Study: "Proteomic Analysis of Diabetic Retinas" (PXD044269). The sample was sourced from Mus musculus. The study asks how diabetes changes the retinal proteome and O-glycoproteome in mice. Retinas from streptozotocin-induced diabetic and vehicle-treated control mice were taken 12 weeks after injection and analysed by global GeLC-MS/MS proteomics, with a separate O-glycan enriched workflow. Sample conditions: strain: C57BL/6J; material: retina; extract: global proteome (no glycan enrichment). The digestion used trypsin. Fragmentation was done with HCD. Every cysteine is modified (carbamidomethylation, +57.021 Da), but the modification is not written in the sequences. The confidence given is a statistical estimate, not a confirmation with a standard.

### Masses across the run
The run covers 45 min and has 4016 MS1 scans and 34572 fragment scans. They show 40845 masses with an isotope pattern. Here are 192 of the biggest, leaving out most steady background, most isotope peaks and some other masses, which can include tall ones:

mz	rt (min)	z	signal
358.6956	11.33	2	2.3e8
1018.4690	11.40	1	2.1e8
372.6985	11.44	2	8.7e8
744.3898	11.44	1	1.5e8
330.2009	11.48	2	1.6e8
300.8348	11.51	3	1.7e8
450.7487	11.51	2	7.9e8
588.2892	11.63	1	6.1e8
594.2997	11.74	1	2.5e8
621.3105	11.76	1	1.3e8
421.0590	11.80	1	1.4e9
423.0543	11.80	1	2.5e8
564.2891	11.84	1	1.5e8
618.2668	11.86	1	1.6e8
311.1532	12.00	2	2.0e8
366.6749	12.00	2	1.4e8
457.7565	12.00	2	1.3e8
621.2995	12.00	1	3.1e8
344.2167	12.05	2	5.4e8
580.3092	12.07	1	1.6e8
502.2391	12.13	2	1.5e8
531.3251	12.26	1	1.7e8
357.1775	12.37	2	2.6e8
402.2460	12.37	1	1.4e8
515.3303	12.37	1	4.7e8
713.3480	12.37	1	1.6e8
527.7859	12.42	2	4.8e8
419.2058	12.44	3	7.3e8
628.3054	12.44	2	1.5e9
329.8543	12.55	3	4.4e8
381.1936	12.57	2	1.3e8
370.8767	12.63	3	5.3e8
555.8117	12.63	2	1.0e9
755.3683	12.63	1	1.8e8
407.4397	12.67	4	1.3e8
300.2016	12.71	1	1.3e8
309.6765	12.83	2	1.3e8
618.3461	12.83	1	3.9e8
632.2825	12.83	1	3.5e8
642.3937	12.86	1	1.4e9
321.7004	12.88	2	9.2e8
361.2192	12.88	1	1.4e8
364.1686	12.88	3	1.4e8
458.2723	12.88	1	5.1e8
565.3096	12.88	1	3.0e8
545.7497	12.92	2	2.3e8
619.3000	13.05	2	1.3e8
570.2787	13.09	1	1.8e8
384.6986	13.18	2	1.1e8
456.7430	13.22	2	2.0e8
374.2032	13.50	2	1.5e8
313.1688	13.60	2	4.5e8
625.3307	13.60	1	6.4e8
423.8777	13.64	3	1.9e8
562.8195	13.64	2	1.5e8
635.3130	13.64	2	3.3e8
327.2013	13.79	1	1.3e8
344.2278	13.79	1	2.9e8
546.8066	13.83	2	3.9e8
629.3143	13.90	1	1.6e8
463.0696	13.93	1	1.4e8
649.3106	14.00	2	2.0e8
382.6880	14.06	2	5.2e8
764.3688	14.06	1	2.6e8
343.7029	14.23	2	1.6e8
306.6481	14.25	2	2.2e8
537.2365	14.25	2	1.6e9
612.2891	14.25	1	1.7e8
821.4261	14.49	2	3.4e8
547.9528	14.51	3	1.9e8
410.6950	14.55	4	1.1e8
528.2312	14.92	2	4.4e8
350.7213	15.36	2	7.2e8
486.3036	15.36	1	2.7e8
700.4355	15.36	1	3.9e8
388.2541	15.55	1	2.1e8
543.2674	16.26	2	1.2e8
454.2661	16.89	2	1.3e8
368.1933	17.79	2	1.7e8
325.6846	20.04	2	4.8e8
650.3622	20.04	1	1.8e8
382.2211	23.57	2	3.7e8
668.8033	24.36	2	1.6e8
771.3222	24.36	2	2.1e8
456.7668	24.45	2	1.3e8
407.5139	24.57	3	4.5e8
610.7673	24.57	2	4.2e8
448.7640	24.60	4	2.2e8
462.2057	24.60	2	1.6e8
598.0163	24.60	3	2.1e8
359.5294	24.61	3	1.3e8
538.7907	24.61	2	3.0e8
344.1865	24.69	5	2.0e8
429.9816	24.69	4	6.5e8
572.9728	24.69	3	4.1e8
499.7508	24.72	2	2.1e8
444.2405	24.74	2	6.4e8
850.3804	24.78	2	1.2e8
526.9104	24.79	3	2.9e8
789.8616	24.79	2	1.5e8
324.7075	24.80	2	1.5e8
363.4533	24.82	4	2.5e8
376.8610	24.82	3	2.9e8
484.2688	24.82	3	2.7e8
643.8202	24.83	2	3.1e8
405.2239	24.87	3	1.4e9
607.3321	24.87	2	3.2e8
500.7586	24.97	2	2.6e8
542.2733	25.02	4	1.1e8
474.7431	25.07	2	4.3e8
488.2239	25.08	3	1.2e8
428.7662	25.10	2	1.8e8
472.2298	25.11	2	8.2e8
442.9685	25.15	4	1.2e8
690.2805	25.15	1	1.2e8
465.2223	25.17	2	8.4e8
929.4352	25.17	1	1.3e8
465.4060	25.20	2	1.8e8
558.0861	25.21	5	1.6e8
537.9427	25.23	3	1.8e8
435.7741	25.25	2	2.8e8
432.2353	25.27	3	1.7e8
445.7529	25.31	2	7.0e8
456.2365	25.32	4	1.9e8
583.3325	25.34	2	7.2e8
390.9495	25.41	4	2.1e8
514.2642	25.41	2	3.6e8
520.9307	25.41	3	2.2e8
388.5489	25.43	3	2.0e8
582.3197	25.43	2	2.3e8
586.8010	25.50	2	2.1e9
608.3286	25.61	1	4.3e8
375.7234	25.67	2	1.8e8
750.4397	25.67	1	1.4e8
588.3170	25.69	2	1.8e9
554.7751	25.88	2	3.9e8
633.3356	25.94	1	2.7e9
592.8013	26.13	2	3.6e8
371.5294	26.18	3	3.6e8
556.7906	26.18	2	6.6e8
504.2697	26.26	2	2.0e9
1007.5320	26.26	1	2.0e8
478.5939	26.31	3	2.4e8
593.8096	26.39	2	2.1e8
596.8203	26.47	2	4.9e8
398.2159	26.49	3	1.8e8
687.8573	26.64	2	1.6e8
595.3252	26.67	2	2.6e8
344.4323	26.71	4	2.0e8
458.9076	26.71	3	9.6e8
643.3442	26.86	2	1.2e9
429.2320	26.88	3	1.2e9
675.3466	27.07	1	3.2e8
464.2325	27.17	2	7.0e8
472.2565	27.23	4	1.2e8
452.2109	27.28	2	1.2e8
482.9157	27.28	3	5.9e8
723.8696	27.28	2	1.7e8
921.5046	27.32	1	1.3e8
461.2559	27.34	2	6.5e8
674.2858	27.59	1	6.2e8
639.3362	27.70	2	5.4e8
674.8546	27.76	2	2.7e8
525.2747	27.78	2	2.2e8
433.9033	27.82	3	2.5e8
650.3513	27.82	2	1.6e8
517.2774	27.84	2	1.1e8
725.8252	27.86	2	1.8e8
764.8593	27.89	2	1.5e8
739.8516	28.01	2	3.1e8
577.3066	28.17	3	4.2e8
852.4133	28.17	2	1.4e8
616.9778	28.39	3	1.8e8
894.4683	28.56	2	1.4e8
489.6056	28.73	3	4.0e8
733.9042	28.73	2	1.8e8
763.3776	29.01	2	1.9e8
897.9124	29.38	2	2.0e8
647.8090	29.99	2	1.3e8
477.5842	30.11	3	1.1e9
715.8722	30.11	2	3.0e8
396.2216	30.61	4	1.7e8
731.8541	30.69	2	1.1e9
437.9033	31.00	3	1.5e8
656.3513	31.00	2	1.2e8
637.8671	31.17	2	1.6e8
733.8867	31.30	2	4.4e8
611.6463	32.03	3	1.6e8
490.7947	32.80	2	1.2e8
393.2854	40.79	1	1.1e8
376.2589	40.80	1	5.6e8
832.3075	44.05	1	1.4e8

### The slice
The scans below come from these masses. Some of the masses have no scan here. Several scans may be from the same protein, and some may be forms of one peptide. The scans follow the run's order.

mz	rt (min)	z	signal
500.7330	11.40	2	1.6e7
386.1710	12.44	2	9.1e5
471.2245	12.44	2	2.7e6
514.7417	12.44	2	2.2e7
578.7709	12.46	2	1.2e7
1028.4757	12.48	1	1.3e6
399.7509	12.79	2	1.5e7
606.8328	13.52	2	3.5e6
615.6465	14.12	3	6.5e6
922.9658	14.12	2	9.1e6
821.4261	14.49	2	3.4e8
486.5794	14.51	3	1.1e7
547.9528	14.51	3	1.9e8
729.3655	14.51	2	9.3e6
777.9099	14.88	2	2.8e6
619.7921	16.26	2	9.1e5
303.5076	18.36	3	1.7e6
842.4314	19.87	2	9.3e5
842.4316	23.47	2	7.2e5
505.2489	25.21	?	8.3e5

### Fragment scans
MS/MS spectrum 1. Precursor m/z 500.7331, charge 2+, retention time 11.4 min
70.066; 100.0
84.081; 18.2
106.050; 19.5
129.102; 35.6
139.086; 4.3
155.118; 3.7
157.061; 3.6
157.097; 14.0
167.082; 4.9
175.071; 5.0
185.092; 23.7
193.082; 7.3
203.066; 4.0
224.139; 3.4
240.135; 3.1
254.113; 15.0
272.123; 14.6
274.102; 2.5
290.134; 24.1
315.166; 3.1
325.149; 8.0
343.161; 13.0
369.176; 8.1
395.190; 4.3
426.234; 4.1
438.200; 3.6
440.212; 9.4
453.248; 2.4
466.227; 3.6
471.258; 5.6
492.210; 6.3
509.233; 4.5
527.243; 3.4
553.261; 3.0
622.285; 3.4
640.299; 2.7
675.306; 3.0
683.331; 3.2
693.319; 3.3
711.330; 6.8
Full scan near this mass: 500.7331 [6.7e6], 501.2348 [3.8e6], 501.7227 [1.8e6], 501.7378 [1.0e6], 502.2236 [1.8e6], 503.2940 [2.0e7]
Putative peptide: E(-h2o)EKPSSAPSS
How sure: very weak, 35%
Next best: EE(-h2o)KPSSAPSS [very weak, 35%]; EEKPS(-h2o)SAPSS [very weak, 10%]; EEKPSS(-h2o)APSS [very weak, 5%]
Peak labels, taking the likeliest candidate:
* 70.07 = P immonium
* 84.08 = K-NH3 immonium
* 106.05 = y_1
* 157.10 = int PS-CO
* 167.08 = int PS-H2O
* 175.07 = y_2-H2O
* 185.09 = int PS
* 193.08 = y_2
* 272.12 = y_3-H2O
* 290.13 = y_3
* 343.16 = y_4-H2O
* 369.18 = b_3
* 440.21 = int PSSAP
* 466.23 = b_4
* 527.24 = int PSSAPS
* 553.26 = b_5
* 622.29 = b_6-H2O
* 640.30 = b_6
* 683.33 = a_7
* 693.32 = b_7-H2O
* 711.33 = b_7

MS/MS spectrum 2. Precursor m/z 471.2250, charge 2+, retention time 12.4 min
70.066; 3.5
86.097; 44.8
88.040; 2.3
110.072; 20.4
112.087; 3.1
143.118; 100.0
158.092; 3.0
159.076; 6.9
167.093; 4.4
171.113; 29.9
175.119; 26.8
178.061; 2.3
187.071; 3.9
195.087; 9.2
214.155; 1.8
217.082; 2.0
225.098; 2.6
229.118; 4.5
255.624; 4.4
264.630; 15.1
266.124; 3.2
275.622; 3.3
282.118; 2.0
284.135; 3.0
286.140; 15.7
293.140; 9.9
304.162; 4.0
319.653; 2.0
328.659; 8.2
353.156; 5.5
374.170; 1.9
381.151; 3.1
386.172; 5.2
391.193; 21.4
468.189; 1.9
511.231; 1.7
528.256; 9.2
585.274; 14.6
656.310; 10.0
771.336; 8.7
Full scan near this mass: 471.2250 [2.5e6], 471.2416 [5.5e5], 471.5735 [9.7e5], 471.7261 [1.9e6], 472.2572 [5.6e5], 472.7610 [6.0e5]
Putative peptide: GLDAGHSER
How sure: very strong, 99%
Next best: n/a
Peak labels:
* 86.10 = L/I immonium
* 88.04 = D immonium
* 110.07 = H immonium
* 112.09 = R-NH3 immonium
* 143.12 = a_2
* 158.09 = y_1-NH3
* 159.08 = int DA-CO
* 167.09 = int GH-CO
* 171.11 = b_2
* 175.12 = y_1
* 187.07 = int DA
* 195.09 = int GH
* 217.08 = int SE
* 225.10 = int HS
* 229.12 = int LD
* 255.62 = y_4-H2O++
* 264.63 = y_4++
* 266.12 = int AGH
* 282.12 = int GHS
* 284.14 = y_5-H2O++
* 286.14 = b_3
* 293.14 = y_5++
* 304.16 = y_2
* 328.66 = y_6++
* 353.16 = int AGHS
* 374.17 = y_3-NH3
* 381.15 = int DAGH
* 386.17 = y_7++
* 391.19 = y_3
* 511.23 = y_4-NH3
* 528.26 = y_4
* 585.27 = y_5
* 656.31 = y_6
* 771.34 = y_7

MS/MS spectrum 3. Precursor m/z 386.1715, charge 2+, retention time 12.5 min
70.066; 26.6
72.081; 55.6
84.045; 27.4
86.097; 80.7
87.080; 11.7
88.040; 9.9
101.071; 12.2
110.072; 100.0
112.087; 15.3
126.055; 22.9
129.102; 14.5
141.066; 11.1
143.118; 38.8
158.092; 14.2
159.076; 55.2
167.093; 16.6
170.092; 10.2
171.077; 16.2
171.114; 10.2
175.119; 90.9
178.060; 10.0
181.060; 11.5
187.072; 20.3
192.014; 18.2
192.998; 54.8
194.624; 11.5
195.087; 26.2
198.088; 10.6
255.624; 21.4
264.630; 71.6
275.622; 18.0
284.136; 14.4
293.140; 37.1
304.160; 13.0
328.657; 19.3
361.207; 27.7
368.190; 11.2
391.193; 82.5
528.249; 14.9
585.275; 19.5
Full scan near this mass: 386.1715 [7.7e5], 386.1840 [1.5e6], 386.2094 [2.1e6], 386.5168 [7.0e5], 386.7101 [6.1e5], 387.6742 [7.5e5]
Relative to scan 2, the neutral mass is about 170.11 Da lighter. The two peak together, so the shorter may have broken off the longer in the ion source. Recurring here: scan 2's y_1, y_2, y_3, y_4, y_4++, y_5, y_5++ and y_6++.
Putative peptide: DAGHSER
How sure: very strong, 99%
Next best: n/a
Peak labels:
* 84.05 = E-H2O immonium
* 88.04 = a_1
* 110.07 = H immonium
* 112.09 = R-NH3 immonium
* 158.09 = y_1-NH3
* 159.08 = a_2
* 167.09 = int GH-CO
* 175.12 = y_1
* 187.07 = b_2
* 195.09 = int GH
* 255.62 = y_4-H2O++
* 264.63 = y_4++
* 284.14 = y_5-H2O++
* 293.14 = y_5++
* 304.16 = y_2
* 328.66 = y_6++
* 391.19 = y_3
* 528.25 = y_4
* 585.28 = y_5

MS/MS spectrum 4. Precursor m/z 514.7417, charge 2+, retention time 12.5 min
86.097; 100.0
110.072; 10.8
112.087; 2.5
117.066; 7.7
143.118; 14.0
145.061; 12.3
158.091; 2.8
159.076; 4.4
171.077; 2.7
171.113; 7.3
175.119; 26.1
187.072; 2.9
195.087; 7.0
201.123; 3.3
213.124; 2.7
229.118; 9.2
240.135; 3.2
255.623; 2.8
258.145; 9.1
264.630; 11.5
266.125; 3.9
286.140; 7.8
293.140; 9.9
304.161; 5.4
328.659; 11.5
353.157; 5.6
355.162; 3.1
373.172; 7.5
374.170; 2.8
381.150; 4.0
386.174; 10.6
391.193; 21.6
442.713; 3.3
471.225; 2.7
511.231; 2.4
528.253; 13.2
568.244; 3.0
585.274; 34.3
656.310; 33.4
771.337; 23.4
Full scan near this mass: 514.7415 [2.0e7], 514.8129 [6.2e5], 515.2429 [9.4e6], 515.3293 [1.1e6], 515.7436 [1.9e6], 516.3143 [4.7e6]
Relative to scan 2, the neutral mass is about 87.03 Da heavier. The two peak together, so the shorter may have broken off the longer in the ion source. The peaks in common include scan 2's y_3, y_4, y_5, y_5++, y_6, y_6++, y_7 and y_7++. Shifted by that mass: scan 2's b_2 to 258.15 (b_3 here), b_3 to 373.17 (b_4 here).
Putative peptide: SGLDAGHSER
How sure: very strong, 99%
Next best: n/a
Peak labels:
* 86.10 = L/I immonium
* 110.07 = H immonium
* 112.09 = R-NH3 immonium
* 117.07 = a_2
* 143.12 = int GL-CO
* 145.06 = b_2
* 158.09 = y_1-NH3
* 159.08 = int DA-CO
* 171.11 = int GL
* 175.12 = y_1
* 187.07 = int DA
* 195.09 = int GH
* 201.12 = int LD-CO
* 229.12 = int LD
* 240.14 = b_3-H2O
* 258.15 = b_3
* 266.13 = int AGH
* 286.14 = int GLD
* 293.14 = y_5++
* 304.16 = y_2
* 328.66 = y_6++
* 353.16 = int AGHS
* 355.16 = b_4-H2O
* 373.17 = b_4
* 374.17 = y_3-NH3
* 381.15 = int DAGH
* 386.17 = y_7++
* 391.19 = y_3
* 442.71 = y_8++
* 471.23 = y_9++
* 511.23 = y_4-NH3
* 528.25 = y_4
* 568.24 = y_5-NH3
* 585.27 = y_5
* 656.31 = y_6
* 771.34 = y_7

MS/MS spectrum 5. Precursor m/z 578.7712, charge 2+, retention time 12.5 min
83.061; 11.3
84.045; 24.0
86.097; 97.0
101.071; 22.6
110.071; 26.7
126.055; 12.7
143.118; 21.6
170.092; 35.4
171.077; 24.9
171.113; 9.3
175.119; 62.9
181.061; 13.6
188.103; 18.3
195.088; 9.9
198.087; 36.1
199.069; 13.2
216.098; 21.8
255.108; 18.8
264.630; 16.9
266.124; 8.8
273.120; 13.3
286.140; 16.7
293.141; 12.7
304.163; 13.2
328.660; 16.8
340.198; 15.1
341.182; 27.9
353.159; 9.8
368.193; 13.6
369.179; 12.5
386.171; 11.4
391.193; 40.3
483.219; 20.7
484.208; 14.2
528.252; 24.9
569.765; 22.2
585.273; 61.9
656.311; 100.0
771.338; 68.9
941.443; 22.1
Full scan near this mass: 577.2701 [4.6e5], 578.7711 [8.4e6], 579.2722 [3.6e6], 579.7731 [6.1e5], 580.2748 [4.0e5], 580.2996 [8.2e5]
Compared with scan 4, the neutral mass is about 128.06 Da heavier. The two peak together, so the shorter may have broken off the longer in the ion source. The peaks in common include scan 4's y_3, y_4, y_5, y_5++, y_6, y_6++, y_7 and y_7++. Moved by the same mass: scan 4's b_2 to 273.12 (b_3 here).
Putative peptide: QSGLDAGHSER
How sure: very strong, 99%
Next best: n/a
Peak labels:
* 84.05 = E-H2O immonium
* 86.10 = L/I immonium
* 101.07 = a_1
* 110.07 = H immonium
* 143.12 = int GL-CO
* 171.11 = int GL
* 175.12 = y_1
* 188.10 = a_2
* 195.09 = int GH
* 198.09 = b_2-H2O
* 199.07 = b_2-NH3
* 216.10 = b_2
* 255.11 = b_3-H2O
* 266.12 = int AGH
* 273.12 = b_3
* 286.14 = int GLD
* 293.14 = y_5++
* 304.16 = y_2
* 328.66 = y_6++
* 353.16 = int AGHS
* 368.19 = b_4-H2O
* 369.18 = b_4-NH3
* 386.17 = y_7++
* 391.19 = y_3
* 483.22 = b_5-H2O
* 484.21 = b_5-NH3
* 528.25 = y_4
* 569.77 = precursor-H2O++
* 585.27 = y_5
* 656.31 = y_6
* 771.34 = y_7
* 941.44 = y_9

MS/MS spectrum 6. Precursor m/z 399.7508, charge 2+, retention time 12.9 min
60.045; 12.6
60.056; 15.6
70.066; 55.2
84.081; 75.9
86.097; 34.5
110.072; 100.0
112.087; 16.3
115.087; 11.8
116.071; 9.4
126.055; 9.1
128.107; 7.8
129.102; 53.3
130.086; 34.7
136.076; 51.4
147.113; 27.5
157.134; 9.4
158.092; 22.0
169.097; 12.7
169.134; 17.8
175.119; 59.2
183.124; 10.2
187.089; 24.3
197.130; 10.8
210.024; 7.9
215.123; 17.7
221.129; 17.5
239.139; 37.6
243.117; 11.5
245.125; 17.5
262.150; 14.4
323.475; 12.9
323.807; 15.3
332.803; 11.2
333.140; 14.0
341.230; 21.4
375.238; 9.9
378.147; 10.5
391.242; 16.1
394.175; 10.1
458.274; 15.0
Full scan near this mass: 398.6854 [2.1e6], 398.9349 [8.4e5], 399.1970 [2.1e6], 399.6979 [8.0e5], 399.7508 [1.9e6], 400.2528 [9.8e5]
Putative peptide: RAIPVSR
How sure: moderate, 80%
Next best: anything else [very weak, 20%]
Peak labels:
* 60.05 = S immonium
* 70.07 = P immonium
* 86.10 = L/I immonium
* 112.09 = R-NH3 immonium
* 158.09 = y_1-NH3
* 175.12 = y_1
* 221.13 = y_4-NH3++
* 245.13 = y_2-NH3
* 262.15 = y_2
* 341.23 = b_3
* 391.24 = precursor-NH3++
* 458.27 = y_4

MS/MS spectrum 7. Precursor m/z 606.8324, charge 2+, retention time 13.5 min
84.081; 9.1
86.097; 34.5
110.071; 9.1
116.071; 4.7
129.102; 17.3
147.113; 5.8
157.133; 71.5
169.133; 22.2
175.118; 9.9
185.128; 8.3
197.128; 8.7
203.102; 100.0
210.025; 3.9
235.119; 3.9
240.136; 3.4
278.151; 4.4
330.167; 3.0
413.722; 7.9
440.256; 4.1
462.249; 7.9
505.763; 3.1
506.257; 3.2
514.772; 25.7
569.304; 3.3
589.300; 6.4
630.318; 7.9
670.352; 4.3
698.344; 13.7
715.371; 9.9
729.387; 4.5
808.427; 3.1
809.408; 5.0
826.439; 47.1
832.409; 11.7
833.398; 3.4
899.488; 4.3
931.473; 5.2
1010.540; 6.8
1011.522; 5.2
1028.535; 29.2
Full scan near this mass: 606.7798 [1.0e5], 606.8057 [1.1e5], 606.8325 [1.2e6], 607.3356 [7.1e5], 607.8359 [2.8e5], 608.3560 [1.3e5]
Putative peptide: AIPVSREEKPS
How sure: weak, 45%
Next best: anything else [weak, 55%]
Peak labels:
* 84.08 = K-NH3 immonium
* 86.10 = L/I immonium
* 157.13 = a_2
* 169.13 = int PV-CO
* 185.13 = b_2
* 197.13 = int PV
* 203.10 = y_2
* 505.76 = y_9-H2O++
* 506.26 = y_9-NH3++
* 514.77 = y_9++
* 569.30 = int PVSRE
* 698.34 = int PVSREE
* 832.41 = y_7
* 931.47 = y_8
* 1028.54 = y_9

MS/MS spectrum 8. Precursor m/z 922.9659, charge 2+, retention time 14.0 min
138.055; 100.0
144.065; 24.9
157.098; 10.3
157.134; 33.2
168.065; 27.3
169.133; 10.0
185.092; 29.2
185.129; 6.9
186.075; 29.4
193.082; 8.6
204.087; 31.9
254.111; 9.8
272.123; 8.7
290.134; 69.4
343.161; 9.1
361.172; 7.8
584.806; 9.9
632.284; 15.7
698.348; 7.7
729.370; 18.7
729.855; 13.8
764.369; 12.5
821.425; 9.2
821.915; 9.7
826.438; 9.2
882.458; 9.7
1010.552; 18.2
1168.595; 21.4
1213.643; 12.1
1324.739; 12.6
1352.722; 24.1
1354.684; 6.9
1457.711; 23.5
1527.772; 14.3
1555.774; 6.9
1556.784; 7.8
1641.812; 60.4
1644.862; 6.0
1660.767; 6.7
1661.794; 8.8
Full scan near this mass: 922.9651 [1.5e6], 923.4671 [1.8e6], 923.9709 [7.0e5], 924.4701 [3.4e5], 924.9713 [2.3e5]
Putative peptide: AIPVSREEKPSSAPSS, carrying O-linked sugar of composition HexNAc1 (+203.079 Da) at an undetermined site
How sure: strong, 90%
Next best: n/a
Peak labels:
* 138.06 = oxonium HexNAc fragment
* 144.07 = oxonium HexNAc fragment
* 157.10 = int PS-CO
* 157.13 = a_2
* 168.07 = oxonium HexNAc-2H2O
* 185.09 = int PS
* 185.13 = b_2
* 186.08 = oxonium HexNAc-H2O
* 193.08 = y_2
* 204.09 = oxonium HexNAc
* 272.12 = y_3-H2O
* 290.13 = y_3
* 343.16 = y_4-H2O
* 361.17 = y_4
* 632.28 = y_7
* 698.35 = int PVSREE
* 729.37 = y_14++
* 821.43 = Y0++
* 882.46 = b_8
* 1010.55 = b_9
* 1352.72 = b_13
* 1457.71 = y_14
* 1641.81 = Y0

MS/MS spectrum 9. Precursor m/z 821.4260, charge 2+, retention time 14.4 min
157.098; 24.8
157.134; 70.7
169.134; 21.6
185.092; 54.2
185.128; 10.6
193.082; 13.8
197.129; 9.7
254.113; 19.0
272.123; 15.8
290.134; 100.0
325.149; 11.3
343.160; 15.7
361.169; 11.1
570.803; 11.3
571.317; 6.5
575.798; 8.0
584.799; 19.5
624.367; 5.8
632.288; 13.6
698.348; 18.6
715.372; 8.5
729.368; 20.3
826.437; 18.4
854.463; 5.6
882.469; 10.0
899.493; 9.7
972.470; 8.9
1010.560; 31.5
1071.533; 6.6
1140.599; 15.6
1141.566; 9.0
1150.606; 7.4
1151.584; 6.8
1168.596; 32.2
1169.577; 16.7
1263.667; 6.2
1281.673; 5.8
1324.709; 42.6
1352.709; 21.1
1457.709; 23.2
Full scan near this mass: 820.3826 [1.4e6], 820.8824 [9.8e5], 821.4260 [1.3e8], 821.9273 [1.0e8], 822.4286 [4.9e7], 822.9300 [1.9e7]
Putative peptide: AIPVSREEKPSSAPSS
How sure: strong, 90%
Next best: n/a
Peak labels:
* 157.10 = int PS-CO
* 157.13 = a_2
* 169.13 = int PV-CO
* 185.09 = int PS
* 185.13 = b_2
* 193.08 = y_2
* 197.13 = int PV
* 272.12 = y_3-H2O
* 290.13 = y_3
* 343.16 = y_4-H2O
* 361.17 = y_4
* 632.29 = y_7
* 698.35 = int PVSREE
* 729.37 = y_14++
* 882.47 = b_8
* 1010.56 = b_9
* 1263.67 = b_12-H2O
* 1281.67 = b_12
* 1352.71 = b_13
* 1457.71 = y_14

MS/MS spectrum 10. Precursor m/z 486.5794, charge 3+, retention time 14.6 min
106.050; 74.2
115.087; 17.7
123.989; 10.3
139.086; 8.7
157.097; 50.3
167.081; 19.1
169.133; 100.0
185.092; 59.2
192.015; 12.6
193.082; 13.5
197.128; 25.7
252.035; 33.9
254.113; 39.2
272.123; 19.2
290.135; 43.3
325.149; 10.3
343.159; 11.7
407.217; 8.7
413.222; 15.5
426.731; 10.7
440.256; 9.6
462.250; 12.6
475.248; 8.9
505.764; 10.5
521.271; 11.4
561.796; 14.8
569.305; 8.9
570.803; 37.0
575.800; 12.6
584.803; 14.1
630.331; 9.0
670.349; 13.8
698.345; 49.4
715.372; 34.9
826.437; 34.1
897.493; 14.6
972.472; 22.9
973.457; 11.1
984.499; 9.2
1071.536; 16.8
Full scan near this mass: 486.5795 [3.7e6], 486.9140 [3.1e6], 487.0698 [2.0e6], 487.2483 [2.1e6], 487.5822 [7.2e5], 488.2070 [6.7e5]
Against scan 9, the neutral mass is about 184.12 Da lighter. The two peak together, so the shorter may have broken off the longer in the ion source. The peaks in common include that scan's y_2 and y_3. Moved by the same mass: that scan's b_8 to 698.35 (b_6 here), b_9 to 826.44 (b_7 here).
Putative peptide: PVSREEKPSSAPSS
How sure: very strong, 99%
Next best: n/a
Peak labels:
* 106.05 = y_1
* 157.10 = int PS-CO
* 167.08 = int PS-H2O
* 169.13 = a_2
* 185.09 = int PS
* 193.08 = y_2
* 197.13 = b_2
* 272.12 = y_3-H2O
* 290.14 = y_3
* 343.16 = y_4-H2O
* 440.26 = b_4
* 462.25 = b_8++
* 505.76 = b_9++
* 569.31 = b_5
* 575.80 = b_11-H2O++
* 584.80 = b_11++
* 670.35 = a_6
* 698.35 = b_6
* 826.44 = b_7

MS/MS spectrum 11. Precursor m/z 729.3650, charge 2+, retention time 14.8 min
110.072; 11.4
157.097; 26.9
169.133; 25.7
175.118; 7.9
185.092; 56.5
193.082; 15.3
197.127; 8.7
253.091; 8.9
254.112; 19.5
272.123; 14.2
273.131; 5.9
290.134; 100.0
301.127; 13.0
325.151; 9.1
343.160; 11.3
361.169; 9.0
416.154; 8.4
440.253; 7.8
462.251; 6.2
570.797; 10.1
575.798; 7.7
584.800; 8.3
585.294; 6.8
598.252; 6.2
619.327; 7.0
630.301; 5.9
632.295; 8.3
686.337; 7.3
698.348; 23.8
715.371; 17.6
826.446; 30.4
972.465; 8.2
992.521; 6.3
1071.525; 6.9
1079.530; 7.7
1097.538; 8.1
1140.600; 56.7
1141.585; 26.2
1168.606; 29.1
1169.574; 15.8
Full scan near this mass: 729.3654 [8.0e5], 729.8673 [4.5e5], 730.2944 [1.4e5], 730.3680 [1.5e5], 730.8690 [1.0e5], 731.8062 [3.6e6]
Same neutral mass as scan 10, in a different charge state and at about the same time. Recurring here: scan 10's b_2, b_4, b_6, b_7, b_8++, b_11++, y_2 and y_3.
Putative peptide: PVSREEKPSSAPSS
How sure: very strong, 99%
Next best: n/a
Peak labels:
* 157.10 = int PS-CO
* 169.13 = a_2
* 185.09 = int PS
* 193.08 = y_2
* 197.13 = b_2
* 272.12 = y_3-H2O
* 290.13 = y_3
* 343.16 = y_4-H2O
* 361.17 = y_4
* 440.25 = b_4
* 462.25 = b_8++
* 575.80 = b_11-H2O++
* 584.80 = b_11++
* 632.30 = y_7
* 698.35 = b_6
* 826.45 = b_7
* 992.52 = b_9-H2O
* 1079.53 = b_10-H2O
* 1097.54 = b_10
* 1140.60 = a_11
* 1168.61 = b_11

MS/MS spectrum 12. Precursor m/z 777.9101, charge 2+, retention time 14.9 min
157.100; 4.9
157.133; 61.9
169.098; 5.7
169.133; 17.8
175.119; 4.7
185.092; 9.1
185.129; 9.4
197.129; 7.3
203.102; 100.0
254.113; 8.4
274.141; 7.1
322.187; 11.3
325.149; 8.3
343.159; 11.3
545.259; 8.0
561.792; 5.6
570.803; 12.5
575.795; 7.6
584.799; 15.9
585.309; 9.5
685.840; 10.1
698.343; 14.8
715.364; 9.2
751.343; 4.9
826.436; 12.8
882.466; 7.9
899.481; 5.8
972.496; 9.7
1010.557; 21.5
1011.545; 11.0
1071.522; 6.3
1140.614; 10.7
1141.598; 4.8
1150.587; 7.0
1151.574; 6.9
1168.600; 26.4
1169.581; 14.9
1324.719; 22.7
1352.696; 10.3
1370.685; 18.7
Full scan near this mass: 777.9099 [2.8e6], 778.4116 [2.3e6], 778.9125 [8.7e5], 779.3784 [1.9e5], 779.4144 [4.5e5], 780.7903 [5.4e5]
Relative to scan 9, the neutral mass is about 87.03 Da lighter. Shared peaks include scan 9's b_2, b_8, b_9 and b_13. Moved by the same mass, divided by the ion's charge: that scan's y_3 to 203.10 (y_2 here), y_4 to 274.14 (y_3 here), y_7 to 545.26 (y_6 here), y_14 to 1370.69 (y_13 here), y_14++ to 685.84 (y_13++ here).
Putative peptide: AIPVSREEKPSSAPS
How sure: moderate, 80%
Next best: anything else [very weak, 20%]
Peak labels:
* 157.13 = a_2
* 169.10 = int AP
* 169.13 = int PV-CO
* 185.09 = y_2-H2O
* 185.13 = b_2
* 197.13 = int PV
* 203.10 = y_2
* 274.14 = y_3
* 343.16 = y_4-H2O
* 545.26 = y_6
* 685.84 = y_13++
* 698.34 = int PVSREE
* 882.47 = b_8
* 1010.56 = b_9
* 1324.72 = a_13
* 1352.70 = b_13
* 1370.69 = y_13

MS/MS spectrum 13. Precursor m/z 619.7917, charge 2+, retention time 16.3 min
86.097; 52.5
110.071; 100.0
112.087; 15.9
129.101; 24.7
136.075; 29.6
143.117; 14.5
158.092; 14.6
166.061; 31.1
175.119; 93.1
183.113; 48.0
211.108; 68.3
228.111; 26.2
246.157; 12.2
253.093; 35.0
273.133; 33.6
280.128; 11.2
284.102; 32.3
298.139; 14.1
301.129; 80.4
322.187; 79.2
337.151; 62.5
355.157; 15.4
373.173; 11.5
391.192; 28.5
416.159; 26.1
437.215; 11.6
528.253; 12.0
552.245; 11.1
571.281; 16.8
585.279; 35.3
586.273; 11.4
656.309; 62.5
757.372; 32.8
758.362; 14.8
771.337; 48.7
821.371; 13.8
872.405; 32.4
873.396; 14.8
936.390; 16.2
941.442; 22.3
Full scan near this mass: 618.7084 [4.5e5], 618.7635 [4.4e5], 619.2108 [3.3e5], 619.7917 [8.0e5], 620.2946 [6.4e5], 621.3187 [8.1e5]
Compared with scan 5, this peptide measures about 82.04 Da heavier. Shared peaks include that scan's y_1, y_3, y_4, y_6, y_7 and y_9. Shifted by that mass: that scan's b_2 to 298.14 (b_3 here), b_3 to 355.16 (b_4 here).
Putative peptide: VQ(-nh3)SGLDAGHSER
How sure: moderate, 75%
Next best: anything else [very weak, 25%]
Peak labels:
* 86.10 = L/I immonium
* 110.07 = H immonium
* 112.09 = R-NH3 immonium
* 158.09 = y_1-NH3
* 175.12 = y_1
* 183.11 = a_2
* 211.11 = b_2
* 280.13 = b_3-H2O
* 298.14 = b_3
* 337.15 = b_4-H2O
* 355.16 = b_4
* 373.17 = int SGLD
* 391.19 = y_3
* 528.25 = y_4
* 656.31 = y_6
* 771.34 = y_7
* 941.44 = y_9

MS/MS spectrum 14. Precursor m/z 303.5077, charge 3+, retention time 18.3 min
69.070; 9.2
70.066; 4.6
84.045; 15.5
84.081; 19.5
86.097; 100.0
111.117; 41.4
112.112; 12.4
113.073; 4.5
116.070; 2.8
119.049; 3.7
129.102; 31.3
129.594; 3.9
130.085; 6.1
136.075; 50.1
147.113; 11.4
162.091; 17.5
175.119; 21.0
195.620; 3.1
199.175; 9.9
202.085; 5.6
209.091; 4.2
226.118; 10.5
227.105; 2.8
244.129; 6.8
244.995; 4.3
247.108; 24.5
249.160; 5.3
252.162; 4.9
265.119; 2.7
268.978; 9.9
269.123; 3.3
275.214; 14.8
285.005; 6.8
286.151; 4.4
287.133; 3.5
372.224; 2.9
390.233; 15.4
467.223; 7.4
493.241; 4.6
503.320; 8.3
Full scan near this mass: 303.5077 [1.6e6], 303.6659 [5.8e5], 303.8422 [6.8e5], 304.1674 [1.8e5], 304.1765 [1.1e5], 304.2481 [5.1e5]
Putative peptide: EYLKLDK
How sure: moderate, 80%
Next best: EYLLKDK [very weak, 5%]; anything else [very weak, 15%]
Peak labels, taking the likeliest candidate:
* 84.05 = E-H2O immonium
* 84.08 = K-NH3 immonium
* 86.10 = L/I immonium
* 129.10 = y_1-H2O
* 130.09 = y_1-NH3
* 136.08 = Y immonium
* 147.11 = y_1
* 244.13 = y_2-H2O
* 252.16 = y_4++
* 265.12 = a_2
* 390.23 = y_6++
* 503.32 = y_4

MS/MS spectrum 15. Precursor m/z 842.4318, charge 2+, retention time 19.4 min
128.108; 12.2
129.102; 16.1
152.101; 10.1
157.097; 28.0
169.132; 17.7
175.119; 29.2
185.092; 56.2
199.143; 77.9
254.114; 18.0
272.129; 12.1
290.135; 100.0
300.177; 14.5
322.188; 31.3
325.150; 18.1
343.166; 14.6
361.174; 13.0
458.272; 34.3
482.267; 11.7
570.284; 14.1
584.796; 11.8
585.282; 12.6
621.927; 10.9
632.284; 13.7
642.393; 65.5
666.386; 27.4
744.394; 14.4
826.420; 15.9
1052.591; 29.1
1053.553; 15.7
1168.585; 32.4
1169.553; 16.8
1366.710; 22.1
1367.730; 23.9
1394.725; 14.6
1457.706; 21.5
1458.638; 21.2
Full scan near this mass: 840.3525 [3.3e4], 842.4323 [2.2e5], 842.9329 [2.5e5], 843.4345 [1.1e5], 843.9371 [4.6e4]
Putative peptide: (ac)-AIPVSREEKPSSAPSS
How sure: very weak, 35%
Next best: anything else [moderate, 65%]
Peak labels:
* 199.14 = a_2
* 272.13 = y_3-H2O
* 290.14 = y_3
* 343.17 = y_4-H2O
* 361.17 = y_4
* 632.28 = y_7
* 666.39 = b_6
* 1052.59 = b_9
* 1394.73 = b_13
* 1457.71 = y_14

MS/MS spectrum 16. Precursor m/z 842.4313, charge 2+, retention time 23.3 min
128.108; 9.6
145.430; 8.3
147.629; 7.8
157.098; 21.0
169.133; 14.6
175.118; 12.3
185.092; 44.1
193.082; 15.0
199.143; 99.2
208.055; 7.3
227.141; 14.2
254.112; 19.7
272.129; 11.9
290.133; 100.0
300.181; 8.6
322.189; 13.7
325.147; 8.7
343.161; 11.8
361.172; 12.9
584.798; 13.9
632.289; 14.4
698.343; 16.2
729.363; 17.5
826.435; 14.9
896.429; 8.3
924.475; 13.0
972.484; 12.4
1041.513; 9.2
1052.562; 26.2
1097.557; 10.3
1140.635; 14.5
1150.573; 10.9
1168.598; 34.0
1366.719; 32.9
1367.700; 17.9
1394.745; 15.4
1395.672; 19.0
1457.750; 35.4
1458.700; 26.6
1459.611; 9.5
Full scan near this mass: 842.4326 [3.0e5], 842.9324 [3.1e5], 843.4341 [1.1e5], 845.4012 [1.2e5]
Putative peptide: (ac)-AIPVSREEKPSSAPSS
How sure: very weak, 35%
Next best: anything else [moderate, 65%]
Peak labels:
* 157.10 = int PS-CO
* 185.09 = int PS
* 193.08 = y_2
* 199.14 = a_2
* 227.14 = b_2
* 272.13 = y_3-H2O
* 290.13 = y_3
* 343.16 = y_4-H2O
* 361.17 = y_4
* 632.29 = y_7
* 698.34 = int PVSREE
* 729.36 = y_14++
* 924.48 = b_8
* 1052.56 = b_9
* 1394.75 = b_13
* 1457.75 = y_14

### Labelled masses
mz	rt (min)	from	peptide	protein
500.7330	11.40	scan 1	E(-h2o)EKPSSAPSS (site uncertain)	Cryaa
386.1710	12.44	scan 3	DAGHSER	Cryaa
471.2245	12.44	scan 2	GLDAGHSER	Cryaa
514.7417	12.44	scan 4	SGLDAGHSER	Cryaa
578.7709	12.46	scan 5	QSGLDAGHSER	Cryaa
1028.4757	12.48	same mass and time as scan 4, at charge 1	SGLDAGHSER	Cryaa
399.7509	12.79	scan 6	RAIPVSR (uncertain)	Cryaa, if the peptide is right
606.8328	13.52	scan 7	AIPVSREEKPS (only a guess)	Cryaa, if the peptide is right
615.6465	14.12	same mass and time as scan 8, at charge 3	AIPVSREEKPSSAPSS with O-linked sugar of composition HexNAc1 (+203.079 Da) (unlocalised)	Cryaa
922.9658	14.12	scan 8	AIPVSREEKPSSAPSS, carrying O-linked sugar of composition HexNAc1 (+203.079 Da) at an undetermined site	Cryaa
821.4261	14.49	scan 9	AIPVSREEKPSSAPSS	Cryaa
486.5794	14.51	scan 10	PVSREEKPSSAPSS	Cryaa
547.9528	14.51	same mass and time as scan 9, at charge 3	AIPVSREEKPSSAPSS	Cryaa
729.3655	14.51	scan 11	PVSREEKPSSAPSS	Cryaa
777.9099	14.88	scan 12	AIPVSREEKPSSAPS (uncertain)	Cryaa, if the peptide is right
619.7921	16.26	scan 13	VQ(-nh3)SGLDAGHSER (uncertain)	Cryaa, if the peptide is right
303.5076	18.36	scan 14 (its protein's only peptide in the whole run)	EYLKLDK (uncertain)	Cnot1, if the peptide is right (rests on one peptide)
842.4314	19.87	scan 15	(ac)-AIPVSREEKPSSAPSS (only a guess)	Cryaa, if the peptide is right
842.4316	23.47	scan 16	(ac)-AIPVSREEKPSSAPSS (only a guess)	Cryaa, if the peptide is right
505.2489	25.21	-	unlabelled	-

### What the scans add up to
- Scans 1, 2, 3, 4, 5, 8, 9, 10 and 11: 7 peptides of Alpha-crystallin A chain (Cryaa, P24622). These scans cover residues 170-196 of its 196 residues. Scans 6, 7, 12, 13, 15 and 16 may belong here too.